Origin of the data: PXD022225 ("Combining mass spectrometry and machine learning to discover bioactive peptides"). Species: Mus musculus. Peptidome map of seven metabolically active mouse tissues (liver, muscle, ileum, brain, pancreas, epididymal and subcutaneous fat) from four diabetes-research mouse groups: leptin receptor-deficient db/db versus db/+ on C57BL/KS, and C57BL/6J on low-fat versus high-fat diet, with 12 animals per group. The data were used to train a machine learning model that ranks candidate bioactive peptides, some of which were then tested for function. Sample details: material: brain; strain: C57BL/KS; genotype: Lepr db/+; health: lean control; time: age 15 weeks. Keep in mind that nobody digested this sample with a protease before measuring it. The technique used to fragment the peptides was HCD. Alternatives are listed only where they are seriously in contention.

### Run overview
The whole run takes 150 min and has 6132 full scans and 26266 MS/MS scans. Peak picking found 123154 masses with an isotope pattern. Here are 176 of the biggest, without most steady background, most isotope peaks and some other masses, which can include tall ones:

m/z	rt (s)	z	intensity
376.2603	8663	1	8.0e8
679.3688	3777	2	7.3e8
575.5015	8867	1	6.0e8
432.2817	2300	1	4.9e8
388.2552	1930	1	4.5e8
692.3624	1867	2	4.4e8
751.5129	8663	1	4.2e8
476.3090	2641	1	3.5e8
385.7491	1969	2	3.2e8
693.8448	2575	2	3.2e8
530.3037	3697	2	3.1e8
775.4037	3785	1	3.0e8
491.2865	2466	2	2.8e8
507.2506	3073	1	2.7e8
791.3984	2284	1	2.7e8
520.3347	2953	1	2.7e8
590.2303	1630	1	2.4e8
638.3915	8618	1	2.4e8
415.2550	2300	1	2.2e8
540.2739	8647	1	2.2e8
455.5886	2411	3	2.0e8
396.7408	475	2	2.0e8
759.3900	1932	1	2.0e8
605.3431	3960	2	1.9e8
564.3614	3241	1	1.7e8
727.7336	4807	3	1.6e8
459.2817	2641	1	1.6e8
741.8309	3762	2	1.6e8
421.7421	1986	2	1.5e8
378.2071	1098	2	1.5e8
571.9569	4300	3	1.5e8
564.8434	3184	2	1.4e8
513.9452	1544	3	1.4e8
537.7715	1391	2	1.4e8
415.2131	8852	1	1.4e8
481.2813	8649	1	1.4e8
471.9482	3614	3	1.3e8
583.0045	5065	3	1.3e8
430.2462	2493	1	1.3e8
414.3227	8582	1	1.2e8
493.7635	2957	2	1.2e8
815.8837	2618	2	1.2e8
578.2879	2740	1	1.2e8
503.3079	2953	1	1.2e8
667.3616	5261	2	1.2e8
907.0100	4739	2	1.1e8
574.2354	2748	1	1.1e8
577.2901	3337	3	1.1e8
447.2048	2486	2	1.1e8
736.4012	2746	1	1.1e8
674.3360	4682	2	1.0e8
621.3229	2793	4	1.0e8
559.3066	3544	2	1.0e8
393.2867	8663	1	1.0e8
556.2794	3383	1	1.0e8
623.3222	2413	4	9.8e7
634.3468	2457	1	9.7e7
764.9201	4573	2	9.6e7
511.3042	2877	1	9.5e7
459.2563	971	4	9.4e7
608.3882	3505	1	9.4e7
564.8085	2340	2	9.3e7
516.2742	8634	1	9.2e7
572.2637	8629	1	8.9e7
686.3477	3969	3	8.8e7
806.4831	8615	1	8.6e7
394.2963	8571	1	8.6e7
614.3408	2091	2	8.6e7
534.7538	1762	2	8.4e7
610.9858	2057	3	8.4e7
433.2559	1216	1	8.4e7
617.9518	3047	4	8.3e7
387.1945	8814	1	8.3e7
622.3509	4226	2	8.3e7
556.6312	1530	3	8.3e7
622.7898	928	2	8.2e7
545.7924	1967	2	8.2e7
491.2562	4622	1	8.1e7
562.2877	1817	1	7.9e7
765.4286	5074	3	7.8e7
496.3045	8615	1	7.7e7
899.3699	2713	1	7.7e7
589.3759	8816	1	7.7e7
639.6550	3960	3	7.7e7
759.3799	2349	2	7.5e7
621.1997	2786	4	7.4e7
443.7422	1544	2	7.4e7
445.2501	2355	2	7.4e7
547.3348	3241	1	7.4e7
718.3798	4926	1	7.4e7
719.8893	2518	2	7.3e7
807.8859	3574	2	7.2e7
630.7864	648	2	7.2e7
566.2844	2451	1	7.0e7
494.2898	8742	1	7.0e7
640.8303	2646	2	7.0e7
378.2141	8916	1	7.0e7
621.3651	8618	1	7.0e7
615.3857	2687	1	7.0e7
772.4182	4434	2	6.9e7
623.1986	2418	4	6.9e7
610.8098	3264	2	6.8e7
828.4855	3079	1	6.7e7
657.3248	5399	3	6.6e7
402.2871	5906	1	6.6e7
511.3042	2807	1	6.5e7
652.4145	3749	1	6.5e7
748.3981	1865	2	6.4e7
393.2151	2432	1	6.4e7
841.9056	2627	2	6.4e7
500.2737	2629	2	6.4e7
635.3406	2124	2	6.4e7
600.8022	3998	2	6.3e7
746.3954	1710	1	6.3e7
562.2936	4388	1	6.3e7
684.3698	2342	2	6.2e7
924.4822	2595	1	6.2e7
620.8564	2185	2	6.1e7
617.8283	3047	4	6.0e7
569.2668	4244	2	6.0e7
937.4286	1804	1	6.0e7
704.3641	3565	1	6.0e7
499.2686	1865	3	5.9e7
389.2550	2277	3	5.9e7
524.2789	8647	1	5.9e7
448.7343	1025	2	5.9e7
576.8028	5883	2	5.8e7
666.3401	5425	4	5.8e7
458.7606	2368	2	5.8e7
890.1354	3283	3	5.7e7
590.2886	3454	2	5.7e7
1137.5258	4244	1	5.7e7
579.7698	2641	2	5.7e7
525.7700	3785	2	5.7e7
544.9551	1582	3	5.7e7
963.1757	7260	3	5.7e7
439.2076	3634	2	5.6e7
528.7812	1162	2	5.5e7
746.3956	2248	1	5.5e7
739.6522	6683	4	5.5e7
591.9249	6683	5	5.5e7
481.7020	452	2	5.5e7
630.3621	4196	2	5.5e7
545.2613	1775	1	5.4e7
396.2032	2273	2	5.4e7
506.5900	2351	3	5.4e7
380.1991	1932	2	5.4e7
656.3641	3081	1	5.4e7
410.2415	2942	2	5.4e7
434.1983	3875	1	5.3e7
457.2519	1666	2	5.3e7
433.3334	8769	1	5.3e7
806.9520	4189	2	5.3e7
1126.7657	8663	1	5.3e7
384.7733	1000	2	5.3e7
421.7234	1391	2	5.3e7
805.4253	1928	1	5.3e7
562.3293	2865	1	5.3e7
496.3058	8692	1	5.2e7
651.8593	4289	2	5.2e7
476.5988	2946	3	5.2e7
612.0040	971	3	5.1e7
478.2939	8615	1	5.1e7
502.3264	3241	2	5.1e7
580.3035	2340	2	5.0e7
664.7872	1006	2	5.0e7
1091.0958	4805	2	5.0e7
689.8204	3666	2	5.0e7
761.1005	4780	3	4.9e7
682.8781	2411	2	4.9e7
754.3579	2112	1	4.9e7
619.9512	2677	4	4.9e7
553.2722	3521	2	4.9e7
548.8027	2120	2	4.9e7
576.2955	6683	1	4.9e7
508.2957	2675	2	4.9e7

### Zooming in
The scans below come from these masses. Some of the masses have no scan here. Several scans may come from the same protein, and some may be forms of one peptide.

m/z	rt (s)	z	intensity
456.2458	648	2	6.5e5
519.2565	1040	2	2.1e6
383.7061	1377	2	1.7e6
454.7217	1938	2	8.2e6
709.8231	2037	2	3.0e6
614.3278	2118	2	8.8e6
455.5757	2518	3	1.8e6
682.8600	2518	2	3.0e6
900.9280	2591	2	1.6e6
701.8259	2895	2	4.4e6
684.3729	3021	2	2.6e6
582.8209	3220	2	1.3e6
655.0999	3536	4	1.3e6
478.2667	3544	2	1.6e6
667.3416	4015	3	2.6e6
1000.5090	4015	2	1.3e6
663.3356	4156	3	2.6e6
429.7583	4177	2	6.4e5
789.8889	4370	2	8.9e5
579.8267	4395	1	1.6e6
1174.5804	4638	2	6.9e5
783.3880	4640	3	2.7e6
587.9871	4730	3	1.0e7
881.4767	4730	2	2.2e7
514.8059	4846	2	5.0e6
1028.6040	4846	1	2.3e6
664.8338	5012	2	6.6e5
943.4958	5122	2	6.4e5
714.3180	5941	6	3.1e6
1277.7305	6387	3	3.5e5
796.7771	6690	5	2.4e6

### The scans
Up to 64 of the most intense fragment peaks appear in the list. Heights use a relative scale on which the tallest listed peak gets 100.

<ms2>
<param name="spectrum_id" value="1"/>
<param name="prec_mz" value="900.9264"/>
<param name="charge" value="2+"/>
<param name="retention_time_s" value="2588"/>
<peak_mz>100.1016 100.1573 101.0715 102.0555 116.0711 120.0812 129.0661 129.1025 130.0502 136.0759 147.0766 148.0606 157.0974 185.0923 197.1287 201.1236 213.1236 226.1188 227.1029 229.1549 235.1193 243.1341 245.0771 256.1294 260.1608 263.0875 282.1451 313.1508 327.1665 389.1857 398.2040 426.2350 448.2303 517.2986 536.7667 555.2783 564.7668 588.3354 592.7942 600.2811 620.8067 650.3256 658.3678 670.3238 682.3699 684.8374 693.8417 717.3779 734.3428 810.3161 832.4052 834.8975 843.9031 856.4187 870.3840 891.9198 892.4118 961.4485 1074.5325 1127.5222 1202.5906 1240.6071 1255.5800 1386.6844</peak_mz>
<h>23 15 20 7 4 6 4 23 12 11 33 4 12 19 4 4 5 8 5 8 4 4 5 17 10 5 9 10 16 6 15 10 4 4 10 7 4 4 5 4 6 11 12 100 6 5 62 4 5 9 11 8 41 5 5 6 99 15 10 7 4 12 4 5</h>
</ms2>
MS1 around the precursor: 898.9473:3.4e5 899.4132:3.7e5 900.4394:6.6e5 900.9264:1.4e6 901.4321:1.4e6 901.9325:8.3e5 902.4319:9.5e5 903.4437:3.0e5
Assigned peaks:
- y10^2+, 536.7667
- b2 +(+42.01)-AA, 185.0923
- b3 +A, 256.1294
- b4 +A, 327.1665
- b5 +A, 398.2040
- b7 +MA, 600.2811
- b17^2+, 834.8975
- y12-NH3, 1255.5800
- a2, 157.0974
- precursor-H2O^2+, 891.9198
- precursor-NH3^2+, 892.4118
- imm Q, 101.0715
- imm E, 102.0555
Rank 1: (+42.01)-AAAAAMAEQEGARNGARN (90%)
Protein: Golgi to ER traffic protein 4 homolog (Get4, Q9D1H7)

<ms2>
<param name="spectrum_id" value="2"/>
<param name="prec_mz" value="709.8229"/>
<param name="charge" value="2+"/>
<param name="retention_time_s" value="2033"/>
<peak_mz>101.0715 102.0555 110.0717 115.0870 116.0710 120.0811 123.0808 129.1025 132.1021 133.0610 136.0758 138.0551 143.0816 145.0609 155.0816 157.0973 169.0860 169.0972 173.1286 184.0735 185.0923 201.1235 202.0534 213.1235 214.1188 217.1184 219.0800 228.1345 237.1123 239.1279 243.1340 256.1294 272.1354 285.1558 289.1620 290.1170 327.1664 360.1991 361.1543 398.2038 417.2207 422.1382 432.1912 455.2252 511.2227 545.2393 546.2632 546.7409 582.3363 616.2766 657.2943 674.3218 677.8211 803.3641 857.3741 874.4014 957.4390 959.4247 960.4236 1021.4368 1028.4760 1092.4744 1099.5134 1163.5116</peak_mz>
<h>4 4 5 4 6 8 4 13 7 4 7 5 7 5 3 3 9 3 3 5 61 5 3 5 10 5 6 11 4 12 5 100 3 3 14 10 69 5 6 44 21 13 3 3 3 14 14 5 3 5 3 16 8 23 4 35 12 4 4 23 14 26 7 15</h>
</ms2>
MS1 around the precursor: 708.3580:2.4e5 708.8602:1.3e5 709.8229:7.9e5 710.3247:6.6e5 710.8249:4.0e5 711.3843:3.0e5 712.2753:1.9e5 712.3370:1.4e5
Relative to scan 1, this peptide measures about 382.21 Da lighter. The peaks in common include that scan's b2, b3, b4 and b5.
Assigned peaks:
- y1 +N, 133.0610
- y2 +R, 289.1620
- y3 +A, 360.1991
- y4 +G, 417.2207
- y5 +E, 546.2632
- y6 +Q, 674.3218
- y7 +E, 803.3641
- y8 +A, 874.4014
- y9 +M(+15.99), 1021.4368
- y9^2+, 511.2227
- y10 +A, 1092.4744
- y10^2+, 546.7409
- y11 +A, 1163.5116
- b2 +(+42.01)-AA, 185.0923
- b3 +A, 256.1294
- b4 +A, 327.1664
- b5 +A, 398.2038
- b6 +M(+15.99), 545.2393
- b7 +A, 616.2766
- y2-NH3, 272.1354
- y6-NH3, 657.2943
- y8-NH3, 857.3741
- y9-CH4SO, 957.4390
- y10-CH4SO, 1028.4760
- y11-CH4SO, 1099.5134
- a2, 157.0973
- a3, 228.1345
- precursor-CH4SO^2+, 677.8211
- AA-CO internal, 115.0870
- AA internal, 143.0816
- AAA internal, 214.1188
- AM(+15.99) internal, 219.0800
- AAAA internal, 285.1558
- AAM(+15.99) internal, 290.1170
- AAAM(+15.99) internal, 361.1543
- imm Q, 101.0715
- imm E, 102.0555
Rank 1: (+42.01)-AAAAAM(+15.99)AEQEGARN (99%)
Protein: Golgi to ER traffic protein 4 homolog (Get4, Q9D1H7)

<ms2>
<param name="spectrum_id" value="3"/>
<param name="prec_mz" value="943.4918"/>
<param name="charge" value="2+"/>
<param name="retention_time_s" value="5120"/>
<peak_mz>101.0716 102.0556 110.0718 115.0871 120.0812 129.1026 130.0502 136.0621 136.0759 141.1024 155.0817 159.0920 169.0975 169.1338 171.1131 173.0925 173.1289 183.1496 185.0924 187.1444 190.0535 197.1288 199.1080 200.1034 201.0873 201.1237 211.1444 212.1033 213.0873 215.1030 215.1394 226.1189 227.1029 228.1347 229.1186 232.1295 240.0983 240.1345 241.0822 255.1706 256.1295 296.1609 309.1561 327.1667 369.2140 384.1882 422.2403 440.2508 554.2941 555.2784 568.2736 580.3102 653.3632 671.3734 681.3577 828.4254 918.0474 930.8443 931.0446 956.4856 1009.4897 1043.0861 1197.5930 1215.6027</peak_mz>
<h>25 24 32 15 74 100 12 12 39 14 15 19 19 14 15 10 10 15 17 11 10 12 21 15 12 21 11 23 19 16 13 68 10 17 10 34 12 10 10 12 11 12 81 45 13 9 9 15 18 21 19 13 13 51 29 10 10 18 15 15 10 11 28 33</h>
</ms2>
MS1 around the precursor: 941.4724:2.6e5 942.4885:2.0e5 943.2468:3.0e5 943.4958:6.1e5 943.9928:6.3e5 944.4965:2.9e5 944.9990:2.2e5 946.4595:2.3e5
Assigned peaks:
- y2 +NV, 232.1295
- y6, 671.3734
- b2 +TP, 199.1080
- b6, 568.2736
- b7 +I, 681.3577
- b8 +F, 828.4254
- b9 +Q, 956.4856
- b12 +TSA, 1215.6027
- y2-NH3, 215.1030
- y6-H2O, 653.3632
- b12-H2O, 1197.5930
- a2, 171.1131
- PSA internal, 256.1295
- PNP internal, 309.1561
- PQT internal, 327.1667
- PSAI internal, 369.2140
- SAPQ internal, 384.1882
- PQTL internal, 440.2508
- PQTLN internal, 554.2941
- PNPSAI internal, 580.3102
- imm Q, 101.0716
- imm F, 120.0812
Rank 1: TPNPSAIFQTSAPQTLNV (90%)
Protein: MAP6 domain-containing protein 1 (Map6d1, Q14BB9)

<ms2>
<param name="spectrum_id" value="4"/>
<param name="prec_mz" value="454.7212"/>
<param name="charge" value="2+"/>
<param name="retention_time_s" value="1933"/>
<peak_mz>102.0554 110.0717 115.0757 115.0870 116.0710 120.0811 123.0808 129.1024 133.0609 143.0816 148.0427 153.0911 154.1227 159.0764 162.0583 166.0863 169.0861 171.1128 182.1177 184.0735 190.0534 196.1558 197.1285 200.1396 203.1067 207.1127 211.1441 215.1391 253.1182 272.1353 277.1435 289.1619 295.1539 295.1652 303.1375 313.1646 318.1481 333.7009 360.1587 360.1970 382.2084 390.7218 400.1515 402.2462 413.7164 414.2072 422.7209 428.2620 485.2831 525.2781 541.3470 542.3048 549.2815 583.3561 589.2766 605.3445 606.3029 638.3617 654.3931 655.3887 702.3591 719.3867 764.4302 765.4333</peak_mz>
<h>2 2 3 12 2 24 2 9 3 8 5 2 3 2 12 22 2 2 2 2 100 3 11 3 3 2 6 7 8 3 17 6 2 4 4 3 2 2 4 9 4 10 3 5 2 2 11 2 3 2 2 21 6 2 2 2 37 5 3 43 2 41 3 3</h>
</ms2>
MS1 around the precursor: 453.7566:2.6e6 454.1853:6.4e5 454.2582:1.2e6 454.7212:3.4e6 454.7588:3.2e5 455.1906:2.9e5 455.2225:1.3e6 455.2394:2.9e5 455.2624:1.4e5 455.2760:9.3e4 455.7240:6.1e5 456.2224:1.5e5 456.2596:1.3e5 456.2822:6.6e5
Assigned peaks:
- y5, 549.2815
- y7 +VA, 719.3867
- y7^2+, 360.1970
- b1 +(+42.01)-M(+15.99), 190.0534
- b3 +VA, 360.1587
- y7-NH3, 702.3591
- a1, 162.0583
- precursor-CH4SO^2+, 422.7209
Rank 1: (+42.01)-M(+15.99)VAGTRCL (50%)
Protein: Bone morphogenetic protein 2 (Bmp2, P21274), if the peptide is right

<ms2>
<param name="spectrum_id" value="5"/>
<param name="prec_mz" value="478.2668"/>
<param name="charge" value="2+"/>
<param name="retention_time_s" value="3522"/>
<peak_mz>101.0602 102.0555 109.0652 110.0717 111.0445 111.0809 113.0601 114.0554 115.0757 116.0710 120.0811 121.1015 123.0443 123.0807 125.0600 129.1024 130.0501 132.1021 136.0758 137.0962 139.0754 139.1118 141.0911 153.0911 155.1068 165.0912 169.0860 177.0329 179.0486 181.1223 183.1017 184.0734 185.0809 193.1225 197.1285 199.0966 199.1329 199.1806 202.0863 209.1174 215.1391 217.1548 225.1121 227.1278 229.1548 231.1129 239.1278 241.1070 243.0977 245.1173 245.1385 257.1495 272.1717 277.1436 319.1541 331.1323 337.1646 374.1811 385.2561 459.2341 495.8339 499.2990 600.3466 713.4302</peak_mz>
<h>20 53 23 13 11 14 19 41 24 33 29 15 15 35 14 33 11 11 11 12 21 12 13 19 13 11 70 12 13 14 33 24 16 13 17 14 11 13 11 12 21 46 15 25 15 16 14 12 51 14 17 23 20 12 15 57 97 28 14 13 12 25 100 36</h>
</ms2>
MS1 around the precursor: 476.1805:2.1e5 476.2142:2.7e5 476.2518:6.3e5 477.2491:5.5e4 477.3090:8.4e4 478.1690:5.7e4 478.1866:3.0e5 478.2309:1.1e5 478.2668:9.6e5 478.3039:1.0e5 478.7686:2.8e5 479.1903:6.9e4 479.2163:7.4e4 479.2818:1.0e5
Assigned peaks:
- y1 +P, 116.0710
- y2 +R, 272.1717
- y3 +I, 385.2561
- y4 +N, 499.2990
- y5 +T, 600.3466
- y6 +I, 713.4302
- b1 +(+42.01)-A, 114.0554
- b2 +E, 243.0977
- imm E, 102.0555
Rank 1: (+42.01)-AEITNIRP (99%)
Protein: Synaptotagmin-11 (Syt11, Q9R0N3)

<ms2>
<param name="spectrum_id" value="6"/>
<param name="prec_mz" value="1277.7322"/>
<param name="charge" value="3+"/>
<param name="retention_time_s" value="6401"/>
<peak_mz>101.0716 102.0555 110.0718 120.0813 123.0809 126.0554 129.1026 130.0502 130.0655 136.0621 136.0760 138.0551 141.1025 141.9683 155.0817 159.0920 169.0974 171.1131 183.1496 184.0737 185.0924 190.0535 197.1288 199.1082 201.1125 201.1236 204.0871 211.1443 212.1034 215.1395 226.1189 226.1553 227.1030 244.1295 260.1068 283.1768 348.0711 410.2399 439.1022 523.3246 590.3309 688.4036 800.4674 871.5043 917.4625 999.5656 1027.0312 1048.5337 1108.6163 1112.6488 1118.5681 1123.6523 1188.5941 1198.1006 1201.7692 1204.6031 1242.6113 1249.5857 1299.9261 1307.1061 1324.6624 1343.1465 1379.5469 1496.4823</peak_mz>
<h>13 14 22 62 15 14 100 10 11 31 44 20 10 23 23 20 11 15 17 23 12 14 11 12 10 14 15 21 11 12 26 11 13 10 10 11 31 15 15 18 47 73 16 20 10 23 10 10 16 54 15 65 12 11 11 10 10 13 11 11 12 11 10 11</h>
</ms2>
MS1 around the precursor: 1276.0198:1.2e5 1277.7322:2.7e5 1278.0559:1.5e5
Assigned peaks: nothing assigned
Rank 1: no peptide assigned

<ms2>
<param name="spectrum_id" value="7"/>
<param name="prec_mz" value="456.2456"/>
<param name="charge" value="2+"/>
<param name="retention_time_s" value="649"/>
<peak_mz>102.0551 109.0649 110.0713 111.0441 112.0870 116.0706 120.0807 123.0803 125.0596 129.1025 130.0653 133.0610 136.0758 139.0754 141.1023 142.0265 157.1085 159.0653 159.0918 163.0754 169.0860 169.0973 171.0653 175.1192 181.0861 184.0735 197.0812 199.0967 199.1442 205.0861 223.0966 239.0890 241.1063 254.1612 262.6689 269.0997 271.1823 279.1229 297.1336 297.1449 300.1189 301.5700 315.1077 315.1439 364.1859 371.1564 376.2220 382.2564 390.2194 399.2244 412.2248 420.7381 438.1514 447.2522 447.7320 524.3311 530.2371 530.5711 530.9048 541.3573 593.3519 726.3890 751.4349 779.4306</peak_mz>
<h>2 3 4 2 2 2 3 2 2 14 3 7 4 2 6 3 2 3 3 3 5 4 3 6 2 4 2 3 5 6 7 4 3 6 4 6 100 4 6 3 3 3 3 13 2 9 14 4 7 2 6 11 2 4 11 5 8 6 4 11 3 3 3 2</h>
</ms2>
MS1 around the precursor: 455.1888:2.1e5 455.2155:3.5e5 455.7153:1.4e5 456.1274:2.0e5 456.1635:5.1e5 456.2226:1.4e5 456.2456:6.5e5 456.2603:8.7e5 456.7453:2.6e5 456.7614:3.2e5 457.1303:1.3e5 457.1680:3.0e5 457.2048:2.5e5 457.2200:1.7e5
Assigned peaks:
- y1 +N, 133.0610
- y5, 530.2371
- b2 +RP, 254.1612
- b3 +K, 382.2564
- b6 +PGG, 593.3519
- b7 +W, 779.4306
- b7^2+, 390.2194
- a7, 751.4349
- precursor-NH3^2+, 447.7320
- imm R-NH3, 112.0870
- imm W, 159.0918
Rank 1: RPKPGGWN (90%)
Protein: Major prion protein (Prnp, P04925)

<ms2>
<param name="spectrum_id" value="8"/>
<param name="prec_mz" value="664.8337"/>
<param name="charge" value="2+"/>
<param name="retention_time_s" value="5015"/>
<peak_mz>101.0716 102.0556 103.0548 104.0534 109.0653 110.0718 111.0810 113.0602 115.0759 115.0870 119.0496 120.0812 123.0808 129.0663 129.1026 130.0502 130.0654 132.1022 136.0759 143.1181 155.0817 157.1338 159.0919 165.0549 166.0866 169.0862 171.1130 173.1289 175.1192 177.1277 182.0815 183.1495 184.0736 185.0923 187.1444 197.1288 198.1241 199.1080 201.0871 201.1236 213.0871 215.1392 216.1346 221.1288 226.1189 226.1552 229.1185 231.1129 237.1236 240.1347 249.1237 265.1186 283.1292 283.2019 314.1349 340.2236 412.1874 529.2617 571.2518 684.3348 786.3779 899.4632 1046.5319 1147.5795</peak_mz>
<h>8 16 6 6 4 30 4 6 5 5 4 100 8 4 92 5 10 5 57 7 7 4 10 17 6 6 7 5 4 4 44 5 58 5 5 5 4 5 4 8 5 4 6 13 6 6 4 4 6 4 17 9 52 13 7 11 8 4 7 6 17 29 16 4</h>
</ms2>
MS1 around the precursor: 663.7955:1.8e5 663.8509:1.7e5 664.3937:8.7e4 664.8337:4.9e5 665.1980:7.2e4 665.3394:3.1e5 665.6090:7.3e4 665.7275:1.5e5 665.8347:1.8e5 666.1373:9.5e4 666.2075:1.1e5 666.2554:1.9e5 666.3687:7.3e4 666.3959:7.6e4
Assigned peaks:
- y1 +Y, 182.0815
- y2 +T, 283.1292
- b2 +KS, 216.1346
- b5 +PTD, 529.2617
- b7 +WA, 786.3779
- b8 +L, 899.4632
- b9 +F, 1046.5319
- b10 +T, 1147.5795
- y2-H2O, 265.1186
- y3-H2O, 412.1874
- b2-H2O, 198.1241
- b2-NH3, 199.1080
- SP internal, 185.0923
- FT-CO internal, 221.1288
- FT-H2O internal, 231.1129
- FT internal, 249.1237
- PTD internal, 314.1349
- PTDWA internal, 571.2518
- PTDWAL internal, 684.3348
- imm F, 120.0812
- imm Y, 136.0759
- imm W, 159.0919
Rank 1: KSPTDWALFTY (90%)

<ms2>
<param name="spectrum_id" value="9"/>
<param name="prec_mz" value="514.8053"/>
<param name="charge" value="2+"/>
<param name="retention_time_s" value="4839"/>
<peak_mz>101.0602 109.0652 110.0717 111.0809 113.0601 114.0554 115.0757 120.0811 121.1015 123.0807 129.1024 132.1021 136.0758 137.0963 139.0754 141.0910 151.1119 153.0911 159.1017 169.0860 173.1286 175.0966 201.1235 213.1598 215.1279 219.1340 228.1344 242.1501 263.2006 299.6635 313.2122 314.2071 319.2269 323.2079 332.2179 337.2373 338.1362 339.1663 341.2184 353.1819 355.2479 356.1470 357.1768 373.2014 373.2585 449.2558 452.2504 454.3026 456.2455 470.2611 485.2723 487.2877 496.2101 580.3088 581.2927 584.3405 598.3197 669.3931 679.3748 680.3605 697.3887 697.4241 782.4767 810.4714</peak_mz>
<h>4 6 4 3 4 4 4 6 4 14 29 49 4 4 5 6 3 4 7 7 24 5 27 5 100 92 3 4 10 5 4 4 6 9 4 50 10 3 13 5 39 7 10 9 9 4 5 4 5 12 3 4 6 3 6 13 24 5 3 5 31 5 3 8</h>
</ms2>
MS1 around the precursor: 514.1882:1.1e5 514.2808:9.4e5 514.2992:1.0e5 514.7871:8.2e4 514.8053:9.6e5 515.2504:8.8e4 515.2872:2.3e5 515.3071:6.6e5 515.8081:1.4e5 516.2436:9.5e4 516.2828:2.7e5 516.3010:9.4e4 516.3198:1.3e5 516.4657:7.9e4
Assigned peaks:
- y1 +L, 132.1021
- y2 +S, 219.1340
- y3 +L, 332.2179
- b1 +(+42.01)-A, 114.0554
- b2 +K, 242.1501
- b3 +V, 341.2184
- b4 +E, 470.2611
- b5 +Q, 598.3197
- b5^2+, 299.6635
- b6 +V, 697.3887
- b7 +L, 810.4714
- b8^2+ +S, 449.2558
- y2-H2O, 201.1235
- y3-H2O, 314.2071
- b3-H2O, 323.2079
- b4-H2O, 452.2504
- b5-H2O, 580.3088
- b5-NH3, 581.2927
- b6-H2O, 679.3748
- b6-NH3, 680.3605
- a6, 669.3931
- a7, 782.4767
- VL internal, 213.1598
- QV internal, 228.1344
- VEQ-H2O internal, 339.1663
- VEQ internal, 357.1768
- VEQV internal, 456.2455
- KVEQ internal, 485.2723
Rank 1: (+42.01)-AKVEQVLSL (99%)
Protein: Vesicle-associated membrane protein-associated protein B (Vapb, Q9QY76)

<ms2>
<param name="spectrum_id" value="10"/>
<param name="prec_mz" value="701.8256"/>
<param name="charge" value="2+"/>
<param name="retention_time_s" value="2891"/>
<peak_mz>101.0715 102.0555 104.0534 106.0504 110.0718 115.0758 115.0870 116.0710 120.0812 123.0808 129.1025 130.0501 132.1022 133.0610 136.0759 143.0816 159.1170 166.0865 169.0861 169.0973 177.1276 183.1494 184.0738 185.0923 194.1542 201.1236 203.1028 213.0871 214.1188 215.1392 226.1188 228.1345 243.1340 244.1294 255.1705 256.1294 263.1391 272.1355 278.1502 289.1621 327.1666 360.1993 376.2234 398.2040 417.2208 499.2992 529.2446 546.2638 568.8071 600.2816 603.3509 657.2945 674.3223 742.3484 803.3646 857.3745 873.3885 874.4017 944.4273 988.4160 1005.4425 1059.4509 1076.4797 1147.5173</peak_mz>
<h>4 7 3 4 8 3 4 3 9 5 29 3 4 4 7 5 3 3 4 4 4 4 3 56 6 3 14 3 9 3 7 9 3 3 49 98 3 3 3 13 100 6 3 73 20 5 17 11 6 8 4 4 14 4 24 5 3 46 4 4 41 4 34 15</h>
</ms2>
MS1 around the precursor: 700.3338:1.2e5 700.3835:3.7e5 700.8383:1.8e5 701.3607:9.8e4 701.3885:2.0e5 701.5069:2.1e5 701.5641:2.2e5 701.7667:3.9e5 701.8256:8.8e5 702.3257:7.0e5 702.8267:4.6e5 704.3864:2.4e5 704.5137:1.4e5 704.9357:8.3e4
Relative to scan 2, the neutral mass is about 15.99 Da lighter. Recurring here: that scan's y1, y2, y3, y4, y5, y6, y7 and y8. Moved by the same mass: that scan's b6 to 529.2446, b7 to 600.2816, y9 to 1005.4425, y10 to 1076.4797, y11 to 1147.5173.
Assigned peaks:
- y1 +N, 133.0610
- y2 +R, 289.1621
- y3 +A, 360.1993
- y4 +G, 417.2208
- y5 +E, 546.2638
- y6 +Q, 674.3223
- y7 +E, 803.3646
- y8 +A, 874.4017
- y9 +M, 1005.4425
- y10 +A, 1076.4797
- y11 +A, 1147.5173
- b2 +(+42.01)-AA, 185.0923
- b3 +A, 256.1294
- b4 +A, 327.1666
- b5 +A, 398.2040
- b6 +M, 529.2446
- b7 +A, 600.2816
- y2-NH3, 272.1355
- y6-NH3, 657.2945
- y9-NH3, 988.4160
- y10-NH3, 1059.4509
- a3, 228.1345
- AA-CO internal, 115.0870
- AA internal, 143.0816
- AAA internal, 214.1188
- imm Q, 101.0715
- imm E, 102.0555
- imm M, 104.0534
Rank 1: (+42.01)-AAAAAMAEQEGARN (99%)
Protein: Golgi to ER traffic protein 4 homolog (Get4, Q9D1H7)

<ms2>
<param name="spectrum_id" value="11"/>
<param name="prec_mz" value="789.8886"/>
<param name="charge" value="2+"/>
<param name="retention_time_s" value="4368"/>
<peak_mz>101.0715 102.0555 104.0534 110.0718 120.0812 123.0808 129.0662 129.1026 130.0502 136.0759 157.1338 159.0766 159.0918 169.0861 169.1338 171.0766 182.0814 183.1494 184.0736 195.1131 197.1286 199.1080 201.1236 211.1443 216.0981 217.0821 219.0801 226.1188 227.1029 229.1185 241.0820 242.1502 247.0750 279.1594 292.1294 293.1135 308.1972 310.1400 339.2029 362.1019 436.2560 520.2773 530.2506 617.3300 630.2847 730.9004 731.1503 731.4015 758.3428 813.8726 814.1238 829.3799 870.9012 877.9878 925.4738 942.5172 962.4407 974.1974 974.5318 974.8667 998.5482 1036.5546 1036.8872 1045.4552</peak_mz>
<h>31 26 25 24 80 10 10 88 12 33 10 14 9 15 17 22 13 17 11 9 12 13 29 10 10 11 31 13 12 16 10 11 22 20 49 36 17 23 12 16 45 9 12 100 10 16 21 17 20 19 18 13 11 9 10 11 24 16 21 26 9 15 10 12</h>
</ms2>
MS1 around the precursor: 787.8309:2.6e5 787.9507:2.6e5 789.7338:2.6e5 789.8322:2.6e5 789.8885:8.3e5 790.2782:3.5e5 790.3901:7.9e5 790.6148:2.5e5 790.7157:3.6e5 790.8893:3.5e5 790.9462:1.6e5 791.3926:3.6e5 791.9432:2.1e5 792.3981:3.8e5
Assigned peaks:
- y1 +Y, 182.0814
- y2 +Q, 310.1400
- y4 +PI, 520.2773
- y5 +P, 617.3300
- b3 +ALG, 242.1502
- b10, 962.4407
- y2-H2O, 292.1294
- y2-NH3, 293.1135
- a2, 157.1338
- GPA internal, 226.1188
- PPI internal, 308.1972
- PIQ internal, 339.2029
- PPIQ internal, 436.2560
- imm Q, 101.0715
- imm M, 104.0534
- imm F, 120.0812
- imm Y, 136.0759
Rank 1: ALGM(+15.99)NFSGPAPPIQY (90%)
Protein: Neuromedin-B (Nmb, Q9CR53)

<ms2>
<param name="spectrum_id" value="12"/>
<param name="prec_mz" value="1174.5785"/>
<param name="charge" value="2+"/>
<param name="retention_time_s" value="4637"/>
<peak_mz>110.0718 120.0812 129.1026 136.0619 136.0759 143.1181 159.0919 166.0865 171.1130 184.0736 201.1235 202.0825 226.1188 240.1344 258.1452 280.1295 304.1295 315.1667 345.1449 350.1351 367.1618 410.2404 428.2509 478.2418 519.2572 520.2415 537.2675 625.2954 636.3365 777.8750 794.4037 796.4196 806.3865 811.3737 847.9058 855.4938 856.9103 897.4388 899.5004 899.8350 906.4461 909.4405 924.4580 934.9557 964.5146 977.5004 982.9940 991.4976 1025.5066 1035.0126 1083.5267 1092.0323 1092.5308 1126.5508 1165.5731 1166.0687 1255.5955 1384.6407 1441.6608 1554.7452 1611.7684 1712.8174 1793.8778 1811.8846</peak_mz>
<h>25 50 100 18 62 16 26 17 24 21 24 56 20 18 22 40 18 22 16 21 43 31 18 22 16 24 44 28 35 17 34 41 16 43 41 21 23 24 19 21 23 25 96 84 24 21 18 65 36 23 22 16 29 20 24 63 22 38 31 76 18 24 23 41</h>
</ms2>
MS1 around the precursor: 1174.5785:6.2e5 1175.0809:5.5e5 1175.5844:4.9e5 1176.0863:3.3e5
Assigned peaks:
- y1 +F, 166.0865
- y2 +N, 280.1295
- y3 +S, 367.1618
- y5 +GI, 537.2675
- y6 +V, 636.3365
- y8 +GT, 794.4037
- y10 +GI, 964.5146
- b5, 625.2954
- b6 +W, 811.3737
- b7 +I, 924.4580
- b8 +T, 1025.5066
- b9 +T, 1126.5508
- b10 +E, 1255.5955
- b11 +E, 1384.6407
- b12 +G, 1441.6608
- b13 +I, 1554.7452
- b13^2+, 777.8750
- b14 +G, 1611.7684
- b14^2+, 806.3865
- b15 +T, 1712.8174
- b15^2+, 856.9103
- b16 +V, 1811.8846
- b16^2+, 906.4461
- b17^2+ +G, 934.9557
- b18^2+ +I, 991.4976
- b19^2+ +S, 1035.0126
- b20^2+ +N, 1092.0323
- y3-NH3, 350.1351
- y5-H2O, 519.2572
- y5-NH3, 520.2415
- b4-H2O, 478.2418
- b15-H2O^2+, 847.9058
- b16-H2O, 1793.8778
- b16-H2O^2+, 897.4388
- b18-NH3^2+, 982.9940
- b20-NH3^2+, 1083.5267
- precursor-H2O^2+, 1165.5731
- precursor-NH3^2+, 1166.0687
- GI-CO internal, 143.1181
- GI internal, 171.1130
- SN-H2O internal, 184.0736
- TV internal, 201.1235
- SN internal, 202.0825
- EK-H2O internal, 240.1344
- EK internal, 258.1452
- ISN internal, 315.1667
- imm H, 110.0718
- imm F, 120.0812
- imm W, 159.0919
- b20^2+ isotope, 1092.5308
Rank 1: TEKHEWITTEEGIGTVGISNF (99%)
Protein: Glycine cleavage system H protein, mitochondrial (Gcsh, Q91WK5)

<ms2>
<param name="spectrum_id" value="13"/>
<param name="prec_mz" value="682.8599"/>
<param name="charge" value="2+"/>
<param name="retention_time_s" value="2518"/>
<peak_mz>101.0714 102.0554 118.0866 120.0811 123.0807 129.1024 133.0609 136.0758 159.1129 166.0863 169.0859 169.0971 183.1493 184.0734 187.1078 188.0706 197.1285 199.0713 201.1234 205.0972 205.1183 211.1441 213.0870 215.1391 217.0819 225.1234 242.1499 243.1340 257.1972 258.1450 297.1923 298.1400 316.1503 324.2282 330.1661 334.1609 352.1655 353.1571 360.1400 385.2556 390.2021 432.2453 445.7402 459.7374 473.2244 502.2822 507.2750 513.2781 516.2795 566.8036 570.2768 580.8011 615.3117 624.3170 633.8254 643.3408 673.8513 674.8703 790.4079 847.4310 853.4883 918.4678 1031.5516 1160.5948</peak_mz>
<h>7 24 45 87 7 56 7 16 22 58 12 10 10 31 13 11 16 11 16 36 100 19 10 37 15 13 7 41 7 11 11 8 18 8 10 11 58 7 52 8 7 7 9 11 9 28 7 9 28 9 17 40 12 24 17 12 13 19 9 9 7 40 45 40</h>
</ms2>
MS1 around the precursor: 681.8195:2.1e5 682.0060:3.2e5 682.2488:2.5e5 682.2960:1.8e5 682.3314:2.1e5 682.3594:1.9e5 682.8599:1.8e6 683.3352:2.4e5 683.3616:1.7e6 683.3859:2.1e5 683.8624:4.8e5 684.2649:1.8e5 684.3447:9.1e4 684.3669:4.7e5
Assigned peaks:
- y1 +V, 118.0866
- y2 +S, 205.1183
- y3 +E, 334.1609
- b2 +KK, 257.1972
- b3 +Q, 385.2556
- b5 +EE, 643.3408
- b6 +F, 790.4079
- b7 +G, 847.4310
- b8 +A, 918.4678
- b8^2+, 459.7374
- b9 +L, 1031.5516
- b9^2+, 516.2795
- b10 +E, 1160.5948
- b10^2+, 580.8011
- b11^2+ +S, 624.3170
- y2-H2O, 187.1078
- y3-H2O, 316.1503
- b9-H2O^2+, 507.2750
- b11-H2O^2+, 615.3117
- precursor-H2O^2+, 673.8513
- ES-H2O internal, 199.0713
- FG internal, 205.0972
- LE-CO internal, 215.1391
- ES internal, 217.0819
- LE-H2O internal, 225.1234
- GAL internal, 242.1499
- LE internal, 243.1340
- LES internal, 330.1661
- imm Q, 101.0714
- imm E, 102.0554
- imm F, 120.0811
Rank 1: KKQEEFGALESV (99%)
Protein: Glycine cleavage system H protein, mitochondrial (Gcsh, Q91WK5)

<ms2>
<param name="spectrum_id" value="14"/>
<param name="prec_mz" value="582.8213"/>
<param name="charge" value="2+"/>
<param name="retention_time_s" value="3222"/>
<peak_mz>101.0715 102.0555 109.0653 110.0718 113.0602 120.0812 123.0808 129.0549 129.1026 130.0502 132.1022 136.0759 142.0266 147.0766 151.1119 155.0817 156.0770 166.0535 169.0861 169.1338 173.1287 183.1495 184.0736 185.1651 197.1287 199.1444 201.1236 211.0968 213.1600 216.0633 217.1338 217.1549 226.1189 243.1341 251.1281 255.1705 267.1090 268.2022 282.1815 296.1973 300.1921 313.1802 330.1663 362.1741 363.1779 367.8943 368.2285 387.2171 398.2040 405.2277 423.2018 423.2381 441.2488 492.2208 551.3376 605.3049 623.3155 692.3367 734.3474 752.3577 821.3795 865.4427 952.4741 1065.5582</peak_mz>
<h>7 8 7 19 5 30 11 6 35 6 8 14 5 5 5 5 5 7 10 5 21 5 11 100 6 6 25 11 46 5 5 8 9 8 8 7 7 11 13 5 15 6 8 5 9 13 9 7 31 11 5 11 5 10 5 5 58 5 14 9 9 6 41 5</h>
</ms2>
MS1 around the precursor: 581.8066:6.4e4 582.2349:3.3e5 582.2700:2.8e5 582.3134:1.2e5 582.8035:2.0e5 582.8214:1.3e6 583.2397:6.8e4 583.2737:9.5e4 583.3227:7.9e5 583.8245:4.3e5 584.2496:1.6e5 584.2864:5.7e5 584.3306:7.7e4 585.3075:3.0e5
Assigned peaks:
- y1 +L, 132.1022
- y3 +HE, 398.2040
- y5 +PQ, 623.3155
- y6 +E, 752.3577
- y7 +L, 865.4427
- y8 +S, 952.4741
- y9 +L, 1065.5582
- b2 +VL, 213.1600
- b3 +S, 300.1921
- y2-H2O, 243.1341
- y5-H2O, 605.3049
- y6-H2O, 734.3474
- b3-H2O, 282.1815
- a2, 185.1651
- LS-CO internal, 173.1287
- LS internal, 201.1236
- PQ internal, 226.1189
- HE internal, 267.1090
- SLE internal, 330.1663
- PQH internal, 363.1779
- EPQH internal, 492.2208
- imm Q, 101.0715
- imm E, 102.0555
- imm H, 110.0718
Rank 1: VLSLEPQHEL (99%)
Protein: Vesicle-associated membrane protein-associated protein B (Vapb, Q9QY76)

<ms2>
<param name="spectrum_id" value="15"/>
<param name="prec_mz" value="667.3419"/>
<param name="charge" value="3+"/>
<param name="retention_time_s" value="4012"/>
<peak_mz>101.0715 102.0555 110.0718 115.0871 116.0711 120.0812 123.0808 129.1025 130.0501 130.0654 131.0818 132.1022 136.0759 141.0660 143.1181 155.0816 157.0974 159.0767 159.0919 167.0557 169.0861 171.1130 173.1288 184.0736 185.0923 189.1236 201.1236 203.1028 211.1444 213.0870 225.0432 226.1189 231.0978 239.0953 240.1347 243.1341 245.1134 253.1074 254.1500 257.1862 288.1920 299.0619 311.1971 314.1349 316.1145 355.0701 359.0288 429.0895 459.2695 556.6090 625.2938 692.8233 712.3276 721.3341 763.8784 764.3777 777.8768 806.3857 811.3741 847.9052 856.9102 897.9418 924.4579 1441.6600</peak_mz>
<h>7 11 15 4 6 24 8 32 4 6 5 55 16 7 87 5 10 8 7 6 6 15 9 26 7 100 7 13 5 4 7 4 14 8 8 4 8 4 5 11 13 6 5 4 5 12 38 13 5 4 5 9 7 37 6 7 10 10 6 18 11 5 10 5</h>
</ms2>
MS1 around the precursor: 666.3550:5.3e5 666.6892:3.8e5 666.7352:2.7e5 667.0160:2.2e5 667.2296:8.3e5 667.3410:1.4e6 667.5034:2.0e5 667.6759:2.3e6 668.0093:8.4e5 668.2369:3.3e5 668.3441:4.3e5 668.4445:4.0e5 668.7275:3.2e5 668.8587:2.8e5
Relative to scan 12, the neutral mass is about 348.14 Da lighter. Recurring here: that scan's b5, b6, b7, b12, b13^2+, b14^2+ and b15^2+. Shifted by that mass: scan 12's y5 to 189.1236 (y2 here), y6 to 288.1920 (y3 here).
Assigned peaks:
- y1 +I, 132.1022
- y2 +G, 189.1236
- y3 +V, 288.1920
- b2 +TE, 231.0978
- b5 +KHE, 625.2938
- b6 +W, 811.3741
- b7 +I, 924.4579
- b11^2+, 692.8233
- b12 +G, 1441.6600
- b12^2+, 721.3341
- b13^2+ +I, 777.8768
- b14^2+ +G, 806.3857
- b15^2+ +T, 856.9102
- y2-H2O, 171.1130
- b2-H2O, 213.0870
- b12-H2O^2+, 712.3276
- b15-H2O^2+, 847.9052
- a2, 203.1028
- VG-CO internal, 129.1025
- GT-CO internal, 131.0818
- GT-H2O internal, 141.0660
- VG internal, 157.0974
- GT internal, 159.0767
- TV-CO internal, 173.1288
- TV internal, 201.1236
- EEG internal, 316.1145
- imm E, 102.0555
- imm H, 110.0718
- imm W, 159.0919
Rank 1: TEKHEWITTEEGIGTVGI (99%)
Protein: Glycine cleavage system H protein, mitochondrial (Gcsh, Q91WK5)

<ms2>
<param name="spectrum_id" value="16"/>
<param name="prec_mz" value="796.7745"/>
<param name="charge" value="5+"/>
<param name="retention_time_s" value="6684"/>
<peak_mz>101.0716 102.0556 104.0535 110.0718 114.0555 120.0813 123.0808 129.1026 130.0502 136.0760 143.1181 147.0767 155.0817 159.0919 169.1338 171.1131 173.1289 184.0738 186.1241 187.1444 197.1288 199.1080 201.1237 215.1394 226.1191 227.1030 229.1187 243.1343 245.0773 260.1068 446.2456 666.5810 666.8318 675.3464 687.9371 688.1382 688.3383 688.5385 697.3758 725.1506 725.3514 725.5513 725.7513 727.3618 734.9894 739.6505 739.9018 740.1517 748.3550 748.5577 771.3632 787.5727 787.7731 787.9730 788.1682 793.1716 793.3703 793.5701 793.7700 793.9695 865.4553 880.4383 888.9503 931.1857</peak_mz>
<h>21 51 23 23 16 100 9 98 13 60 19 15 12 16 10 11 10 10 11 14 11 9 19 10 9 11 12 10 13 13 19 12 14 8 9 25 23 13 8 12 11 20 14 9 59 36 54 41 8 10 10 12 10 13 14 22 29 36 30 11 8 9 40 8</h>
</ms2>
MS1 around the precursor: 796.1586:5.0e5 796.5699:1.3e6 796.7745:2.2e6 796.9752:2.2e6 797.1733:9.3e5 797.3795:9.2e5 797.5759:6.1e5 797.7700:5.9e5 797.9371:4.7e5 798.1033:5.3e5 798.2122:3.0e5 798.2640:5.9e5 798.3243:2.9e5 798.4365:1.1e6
Assigned peaks: nothing assigned
Rank 1: unknown

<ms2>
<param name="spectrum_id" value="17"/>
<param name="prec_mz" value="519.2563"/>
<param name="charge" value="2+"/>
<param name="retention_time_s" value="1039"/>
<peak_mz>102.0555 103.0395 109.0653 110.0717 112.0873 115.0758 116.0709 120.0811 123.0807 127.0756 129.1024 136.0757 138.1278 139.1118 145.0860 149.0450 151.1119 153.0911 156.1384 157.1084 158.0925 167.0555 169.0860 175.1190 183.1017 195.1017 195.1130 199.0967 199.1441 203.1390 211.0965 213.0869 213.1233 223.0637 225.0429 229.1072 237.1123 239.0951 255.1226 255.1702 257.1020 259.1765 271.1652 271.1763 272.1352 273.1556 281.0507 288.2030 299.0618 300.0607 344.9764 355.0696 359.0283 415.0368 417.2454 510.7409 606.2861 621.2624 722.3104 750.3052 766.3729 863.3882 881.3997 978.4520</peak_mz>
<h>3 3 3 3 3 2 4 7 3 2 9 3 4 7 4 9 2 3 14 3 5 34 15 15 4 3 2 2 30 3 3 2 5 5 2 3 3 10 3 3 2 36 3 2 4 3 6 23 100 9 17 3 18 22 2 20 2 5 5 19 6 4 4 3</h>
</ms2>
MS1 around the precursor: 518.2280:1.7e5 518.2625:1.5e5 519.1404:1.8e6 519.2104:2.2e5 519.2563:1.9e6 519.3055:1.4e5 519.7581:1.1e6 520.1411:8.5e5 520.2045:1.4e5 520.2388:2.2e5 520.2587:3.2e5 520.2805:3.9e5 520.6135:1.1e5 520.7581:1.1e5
Assigned peaks:
- y1 +R, 175.1190
- y2 +L, 288.2030
- y3 +E, 417.2454
- y6 +YGE, 766.3729
- y7 +D, 881.3997
- b2 +RD, 272.1352
- b5 +YGE, 621.2624
- b6 +E, 750.3052
- b7 +L, 863.3882
- y1-H2O, 157.1084
- y1-NH3, 158.0925
- y2-NH3, 271.1763
- a6, 722.3104
- precursor-NH3^2+, 510.7409
- imm E, 102.0555
- imm R-NH3, 112.0873
- imm Y, 136.0757
Rank 1: RDYGEELR (99%)
Protein: Synaptotagmin-11 (Syt11, Q9R0N3)

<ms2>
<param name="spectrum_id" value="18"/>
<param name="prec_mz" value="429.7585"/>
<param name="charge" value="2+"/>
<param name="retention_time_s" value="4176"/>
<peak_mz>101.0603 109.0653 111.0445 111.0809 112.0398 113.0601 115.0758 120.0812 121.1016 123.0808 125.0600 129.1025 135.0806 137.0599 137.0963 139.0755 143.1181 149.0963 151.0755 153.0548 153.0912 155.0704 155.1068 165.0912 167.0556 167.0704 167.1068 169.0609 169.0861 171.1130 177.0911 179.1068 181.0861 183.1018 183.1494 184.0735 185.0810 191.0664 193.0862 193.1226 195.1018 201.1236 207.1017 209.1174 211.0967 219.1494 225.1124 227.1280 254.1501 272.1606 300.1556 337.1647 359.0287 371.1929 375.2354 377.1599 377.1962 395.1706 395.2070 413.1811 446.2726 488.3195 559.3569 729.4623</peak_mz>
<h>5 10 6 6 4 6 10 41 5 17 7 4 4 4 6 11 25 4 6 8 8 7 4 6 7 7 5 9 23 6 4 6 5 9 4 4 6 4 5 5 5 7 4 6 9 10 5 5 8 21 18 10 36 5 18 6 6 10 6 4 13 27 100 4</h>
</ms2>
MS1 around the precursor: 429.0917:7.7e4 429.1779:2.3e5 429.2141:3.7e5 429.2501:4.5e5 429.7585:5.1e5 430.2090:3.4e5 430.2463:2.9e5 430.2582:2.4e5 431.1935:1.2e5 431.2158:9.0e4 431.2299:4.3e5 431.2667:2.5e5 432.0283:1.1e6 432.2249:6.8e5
Assigned peaks:
- y3 +SRL, 375.2354
- y4 +L, 488.3195
- y5 +A, 559.3569
- y7 +GI, 729.4623
- b3 +(+42.01)-SGI, 300.1556
- b4 +A, 371.1929
- b2-H2O, 169.0609
- a3, 272.1606
Rank 1: (+42.01)-SGIALSRL (95%)
Protein: SUMO-conjugating enzyme UBC9 (Ube2i, P63280)

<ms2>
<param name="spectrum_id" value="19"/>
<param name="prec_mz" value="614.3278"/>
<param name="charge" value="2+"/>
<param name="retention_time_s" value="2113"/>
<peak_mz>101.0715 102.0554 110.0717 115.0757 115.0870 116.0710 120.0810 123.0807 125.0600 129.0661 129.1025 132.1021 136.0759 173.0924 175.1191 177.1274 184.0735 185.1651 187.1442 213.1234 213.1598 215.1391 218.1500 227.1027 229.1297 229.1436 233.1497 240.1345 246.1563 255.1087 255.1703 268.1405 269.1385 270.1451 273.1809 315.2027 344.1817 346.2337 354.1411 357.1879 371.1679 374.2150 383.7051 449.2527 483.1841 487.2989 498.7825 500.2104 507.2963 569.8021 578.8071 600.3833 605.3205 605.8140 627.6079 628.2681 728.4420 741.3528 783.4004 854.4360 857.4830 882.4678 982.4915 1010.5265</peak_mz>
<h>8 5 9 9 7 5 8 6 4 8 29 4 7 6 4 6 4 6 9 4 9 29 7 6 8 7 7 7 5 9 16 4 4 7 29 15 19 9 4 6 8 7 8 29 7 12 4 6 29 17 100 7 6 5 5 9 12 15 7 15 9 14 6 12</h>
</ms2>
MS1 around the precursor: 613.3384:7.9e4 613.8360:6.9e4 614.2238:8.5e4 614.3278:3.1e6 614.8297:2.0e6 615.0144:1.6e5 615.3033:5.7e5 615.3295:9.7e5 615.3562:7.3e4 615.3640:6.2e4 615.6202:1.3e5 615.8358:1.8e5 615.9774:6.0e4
Assigned peaks:
- y2 +RA, 246.1563
- y3 +Q, 374.2150
- y4 +L, 487.2989
- y5 +L, 600.3833
- y6 +Q, 728.4420
- y7 +E, 857.4830
- y8^2+ +R, 507.2963
- b3 +(+42.01)-GDR, 371.1679
- b4 +E, 500.2104
- b5 +Q, 628.2681
- b6 +L, 741.3528
- b7 +L, 854.4360
- b8 +Q, 982.4915
- b9^2+ +R, 569.8021
- y2-NH3, 229.1297
- y3-NH3, 357.1879
- y8-NH3^2+, 498.7825
- b3-NH3, 354.1411
- b4-NH3, 483.1841
- precursor-H2O^2+, 605.3205
- precursor-NH3^2+, 605.8140
- imm Q, 101.0715
- imm E, 102.0554
Rank 1: (+42.01)-GDREQLLQRA (99%)
Protein: 14-3-3 protein eta (Ywhah, P68510)

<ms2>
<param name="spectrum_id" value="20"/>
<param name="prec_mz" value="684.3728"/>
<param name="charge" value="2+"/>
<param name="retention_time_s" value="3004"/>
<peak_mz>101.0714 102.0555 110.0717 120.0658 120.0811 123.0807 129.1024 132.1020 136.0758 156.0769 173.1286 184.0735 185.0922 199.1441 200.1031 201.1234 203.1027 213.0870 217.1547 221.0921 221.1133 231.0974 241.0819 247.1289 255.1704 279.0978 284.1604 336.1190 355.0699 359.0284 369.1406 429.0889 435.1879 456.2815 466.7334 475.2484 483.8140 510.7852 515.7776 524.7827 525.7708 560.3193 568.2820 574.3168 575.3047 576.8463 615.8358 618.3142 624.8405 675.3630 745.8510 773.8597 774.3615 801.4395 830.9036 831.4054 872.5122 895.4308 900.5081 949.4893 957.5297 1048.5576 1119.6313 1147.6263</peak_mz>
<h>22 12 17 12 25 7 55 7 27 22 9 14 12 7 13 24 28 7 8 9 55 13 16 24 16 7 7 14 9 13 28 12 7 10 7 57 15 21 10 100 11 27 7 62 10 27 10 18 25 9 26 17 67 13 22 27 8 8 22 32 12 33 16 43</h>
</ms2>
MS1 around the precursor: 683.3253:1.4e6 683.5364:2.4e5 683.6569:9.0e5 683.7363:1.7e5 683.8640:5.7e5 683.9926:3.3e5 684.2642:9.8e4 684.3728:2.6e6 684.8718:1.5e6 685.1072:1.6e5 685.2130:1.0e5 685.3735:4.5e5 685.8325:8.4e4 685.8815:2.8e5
Assigned peaks:
- y1 +T, 120.0658
- y2 +T, 221.1133
- b8, 949.4893
- b8^2+, 475.2484
- b9 +V, 1048.5576
- b9^2+, 524.7827
- b10 +V, 1147.6263
- b10^2+, 574.3168
- b11^2+ +T, 624.8405
- y1-H2O, 102.0555
- y2-H2O, 203.1027
- b8-NH3^2+, 466.7334
- b9-H2O^2+, 515.7776
- b11-H2O^2+, 615.8358
- a10, 1119.6313
- precursor-H2O^2+, 675.3630
- imm F, 120.0811
Rank 1: KFRGPFTDVVTT (90%)
Protein: Vesicle-associated membrane protein-associated protein B (Vapb, Q9QY76)

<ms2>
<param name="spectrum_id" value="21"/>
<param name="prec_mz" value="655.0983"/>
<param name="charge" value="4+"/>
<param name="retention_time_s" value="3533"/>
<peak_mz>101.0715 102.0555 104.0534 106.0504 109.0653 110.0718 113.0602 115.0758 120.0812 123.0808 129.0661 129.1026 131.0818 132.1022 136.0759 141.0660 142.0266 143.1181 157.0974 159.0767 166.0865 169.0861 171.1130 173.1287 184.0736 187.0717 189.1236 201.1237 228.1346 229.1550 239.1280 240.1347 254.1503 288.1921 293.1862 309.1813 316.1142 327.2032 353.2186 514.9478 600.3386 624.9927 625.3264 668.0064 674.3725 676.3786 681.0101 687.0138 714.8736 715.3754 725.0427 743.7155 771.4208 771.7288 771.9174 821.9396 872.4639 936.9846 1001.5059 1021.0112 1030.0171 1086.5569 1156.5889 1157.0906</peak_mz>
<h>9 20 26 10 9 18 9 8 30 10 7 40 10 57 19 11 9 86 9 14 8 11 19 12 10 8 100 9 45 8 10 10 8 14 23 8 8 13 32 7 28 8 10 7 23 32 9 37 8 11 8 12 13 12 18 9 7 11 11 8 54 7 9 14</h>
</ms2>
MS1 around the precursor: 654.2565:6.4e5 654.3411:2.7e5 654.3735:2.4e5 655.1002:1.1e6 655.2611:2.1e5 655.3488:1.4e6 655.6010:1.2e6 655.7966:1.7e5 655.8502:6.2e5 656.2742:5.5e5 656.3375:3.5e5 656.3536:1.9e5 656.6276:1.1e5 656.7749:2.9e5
Compared with scan 15, this peptide measures about 617.36 Da heavier. The peaks in common include scan 15's y1, y2 and y3. Moved by the same mass, divided by the ion's charge: scan 15's b11^2+ to 1001.5059 (b16^2+ here), b12^2+ to 1030.0171 (b17^2+ here), b13^2+ to 1086.5569 (b18^2+ here).
Assigned peaks:
- y1 +I, 132.1022
- y2 +G, 189.1236
- y3 +V, 288.1921
- b11^2+, 714.8736
- b12^2+ +I, 771.4208
- b13^2+ +T, 821.9396
- b14^2+ +T, 872.4639
- b15^2+ +E, 936.9846
- b15^3+, 624.9927
- b16^2+ +E, 1001.5059
- b16^3+, 668.0064
- b17^2+ +G, 1030.0171
- b17^3+, 687.0138
- b18^2+ +I, 1086.5569
- b19^3+ +G, 743.7155
- y2-H2O, 171.1130
- b17-H2O^2+, 1021.0112
- b20-H2O^2+, 1156.5889
- b20-NH3^2+, 1157.0906
- GIG internal, 228.1346
- EEG internal, 316.1142
- imm E, 102.0555
- imm H, 110.0718
- imm F, 120.0812
- b15^3+ isotope, 625.3264
- b11^2+ isotope, 715.3754
- b12^2+ isotope, 771.9174
Rank 1: SVRKFTEKHEWITTEEGIGTVGI (99%)
Protein: Glycine cleavage system H protein, mitochondrial (Gcsh, Q91WK5)

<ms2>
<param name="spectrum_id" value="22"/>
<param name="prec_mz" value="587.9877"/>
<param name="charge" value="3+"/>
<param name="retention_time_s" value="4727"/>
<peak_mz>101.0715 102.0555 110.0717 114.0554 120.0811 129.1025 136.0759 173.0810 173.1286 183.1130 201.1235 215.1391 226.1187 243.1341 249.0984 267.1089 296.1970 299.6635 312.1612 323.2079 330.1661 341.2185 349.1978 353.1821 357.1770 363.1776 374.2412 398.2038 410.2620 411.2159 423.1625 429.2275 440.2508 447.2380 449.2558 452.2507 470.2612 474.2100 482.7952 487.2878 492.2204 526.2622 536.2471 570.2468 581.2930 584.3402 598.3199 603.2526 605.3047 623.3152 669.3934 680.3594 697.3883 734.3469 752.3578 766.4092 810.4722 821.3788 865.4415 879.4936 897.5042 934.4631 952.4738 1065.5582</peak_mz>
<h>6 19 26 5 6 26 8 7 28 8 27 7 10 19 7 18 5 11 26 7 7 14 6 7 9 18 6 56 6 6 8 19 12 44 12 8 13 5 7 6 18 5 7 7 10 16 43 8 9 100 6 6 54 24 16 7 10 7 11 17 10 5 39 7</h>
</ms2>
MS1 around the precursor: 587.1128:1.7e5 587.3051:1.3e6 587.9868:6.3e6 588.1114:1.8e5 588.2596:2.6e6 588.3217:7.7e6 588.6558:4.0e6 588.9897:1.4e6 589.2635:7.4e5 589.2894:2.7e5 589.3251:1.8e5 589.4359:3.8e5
Compared with scan 9, this peptide measures about 733.35 Da heavier. Shared peaks include that scan's b1, b3, b4, b5, b5^2+, b6, b7 and b8^2+. Moved by the same mass: that scan's y1 to 865.4415 (y7 here), y2 to 952.4738 (y8 here), y3 to 1065.5582 (y9 here).
Assigned peaks:
- y3 +HEL, 398.2038
- y4 +Q, 526.2622
- y5 +P, 623.3152
- y5^2+, 312.1612
- y6 +E, 752.3578
- y7 +L, 865.4415
- y8 +S, 952.4738
- y9 +L, 1065.5582
- b1 +(+42.01)-A, 114.0554
- b3 +KV, 341.2185
- b4 +E, 470.2612
- b5 +Q, 598.3199
- b5^2+, 299.6635
- b6 +V, 697.3883
- b6^2+, 349.1978
- b7 +L, 810.4722
- b8 +S, 897.5042
- b8^2+, 449.2558
- y2-H2O, 243.1341
- y5-H2O, 605.3047
- y6-H2O, 734.3469
- y8-H2O, 934.4631
- b3-H2O, 323.2079
- b4-H2O, 452.2507
- b5-NH3, 581.2930
- b6-NH3, 680.3594
- b8-H2O, 879.4936
- b8-H2O^2+, 440.2508
- a6, 669.3934
- LS-CO internal, 173.1286
- LS-H2O internal, 183.1130
- LS internal, 201.1235
- PQ internal, 226.1187
- HE-H2O internal, 249.0984
- HE internal, 267.1089
- SLE internal, 330.1661
- VEQ internal, 357.1770
- PQH internal, 363.1776
- EPQH internal, 492.2204
- imm Q, 101.0715
- imm E, 102.0555
- imm H, 110.0717
Rank 1: (+42.01)-AKVEQVLSLEPQHEL (99%)
Protein: Vesicle-associated membrane protein-associated protein B (Vapb, Q9QY76)

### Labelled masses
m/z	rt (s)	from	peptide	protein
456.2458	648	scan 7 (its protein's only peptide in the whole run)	RPKPGGWN	Prnp (rests on one peptide)
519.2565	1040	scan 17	RDYGEELR	Syt11
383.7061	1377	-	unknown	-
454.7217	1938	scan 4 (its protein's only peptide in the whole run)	(+42.01)-M(+15.99)VAGTRCL (only a guess)	Bmp2, if the peptide is right (rests on one peptide)
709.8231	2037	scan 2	(+42.01)-AAAAAM(+15.99)AEQEGARN	Get4
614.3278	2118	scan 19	(+42.01)-GDREQLLQRA	Ywhah
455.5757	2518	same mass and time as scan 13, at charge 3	KKQEEFGALESV	Gcsh
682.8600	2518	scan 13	KKQEEFGALESV	Gcsh
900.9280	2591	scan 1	(+42.01)-AAAAAMAEQEGARNGARN	Get4
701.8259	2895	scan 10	(+42.01)-AAAAAMAEQEGARN	Get4
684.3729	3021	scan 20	KFRGPFTDVVTT	Vapb
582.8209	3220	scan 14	VLSLEPQHEL	Vapb
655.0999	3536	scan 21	SVRKFTEKHEWITTEEGIGTVGI	Gcsh
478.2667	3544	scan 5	(+42.01)-AEITNIRP	Syt11
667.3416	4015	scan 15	TEKHEWITTEEGIGTVGI	Gcsh
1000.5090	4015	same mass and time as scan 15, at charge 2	TEKHEWITTEEGIGTVGI	Gcsh
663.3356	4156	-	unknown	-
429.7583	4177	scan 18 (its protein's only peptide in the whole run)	(+42.01)-SGIALSRL	Ube2i (rests on one peptide)
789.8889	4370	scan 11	ALGM(+15.99)NFSGPAPPIQY	Nmb
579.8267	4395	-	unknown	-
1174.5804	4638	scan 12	TEKHEWITTEEGIGTVGISNF	Gcsh
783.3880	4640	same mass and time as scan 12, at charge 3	TEKHEWITTEEGIGTVGISNF	Gcsh
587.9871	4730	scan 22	(+42.01)-AKVEQVLSLEPQHEL	Vapb
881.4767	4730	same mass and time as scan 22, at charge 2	(+42.01)-AKVEQVLSLEPQHEL	Vapb
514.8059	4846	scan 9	(+42.01)-AKVEQVLSL	Vapb
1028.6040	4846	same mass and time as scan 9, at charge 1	(+42.01)-AKVEQVLSL	Vapb
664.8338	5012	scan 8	KSPTDWALFTY	-
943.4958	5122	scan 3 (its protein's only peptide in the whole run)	TPNPSAIFQTSAPQTLNV	Map6d1 (rests on one peptide)
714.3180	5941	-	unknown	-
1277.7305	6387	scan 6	unknown	-
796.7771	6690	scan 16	unknown	-

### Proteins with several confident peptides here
- Scans 1, 2 and 10: 2 peptides of Golgi to ER traffic protein 4 homolog (Get4, Q9D1H7). These scans cover residues 2-19 of its 327 residues.
- Scans 5 and 17: 2 peptides of Synaptotagmin-11 (Syt11, Q9R0N3). These scans cover residues 2-9 and 125-132 of its 430 residues.
- Scans 9, 14, 20 and 22: 4 peptides of Vesicle-associated membrane protein-associated protein B (Vapb, Q9QY76). These scans cover residues 2-28 of its 243 residues.
- Scans 12, 13, 15 and 21: 4 peptides of Glycine cleavage system H protein, mitochondrial (Gcsh, Q91WK5). These scans cover residues 46-71 and 92-103 of its 170 residues.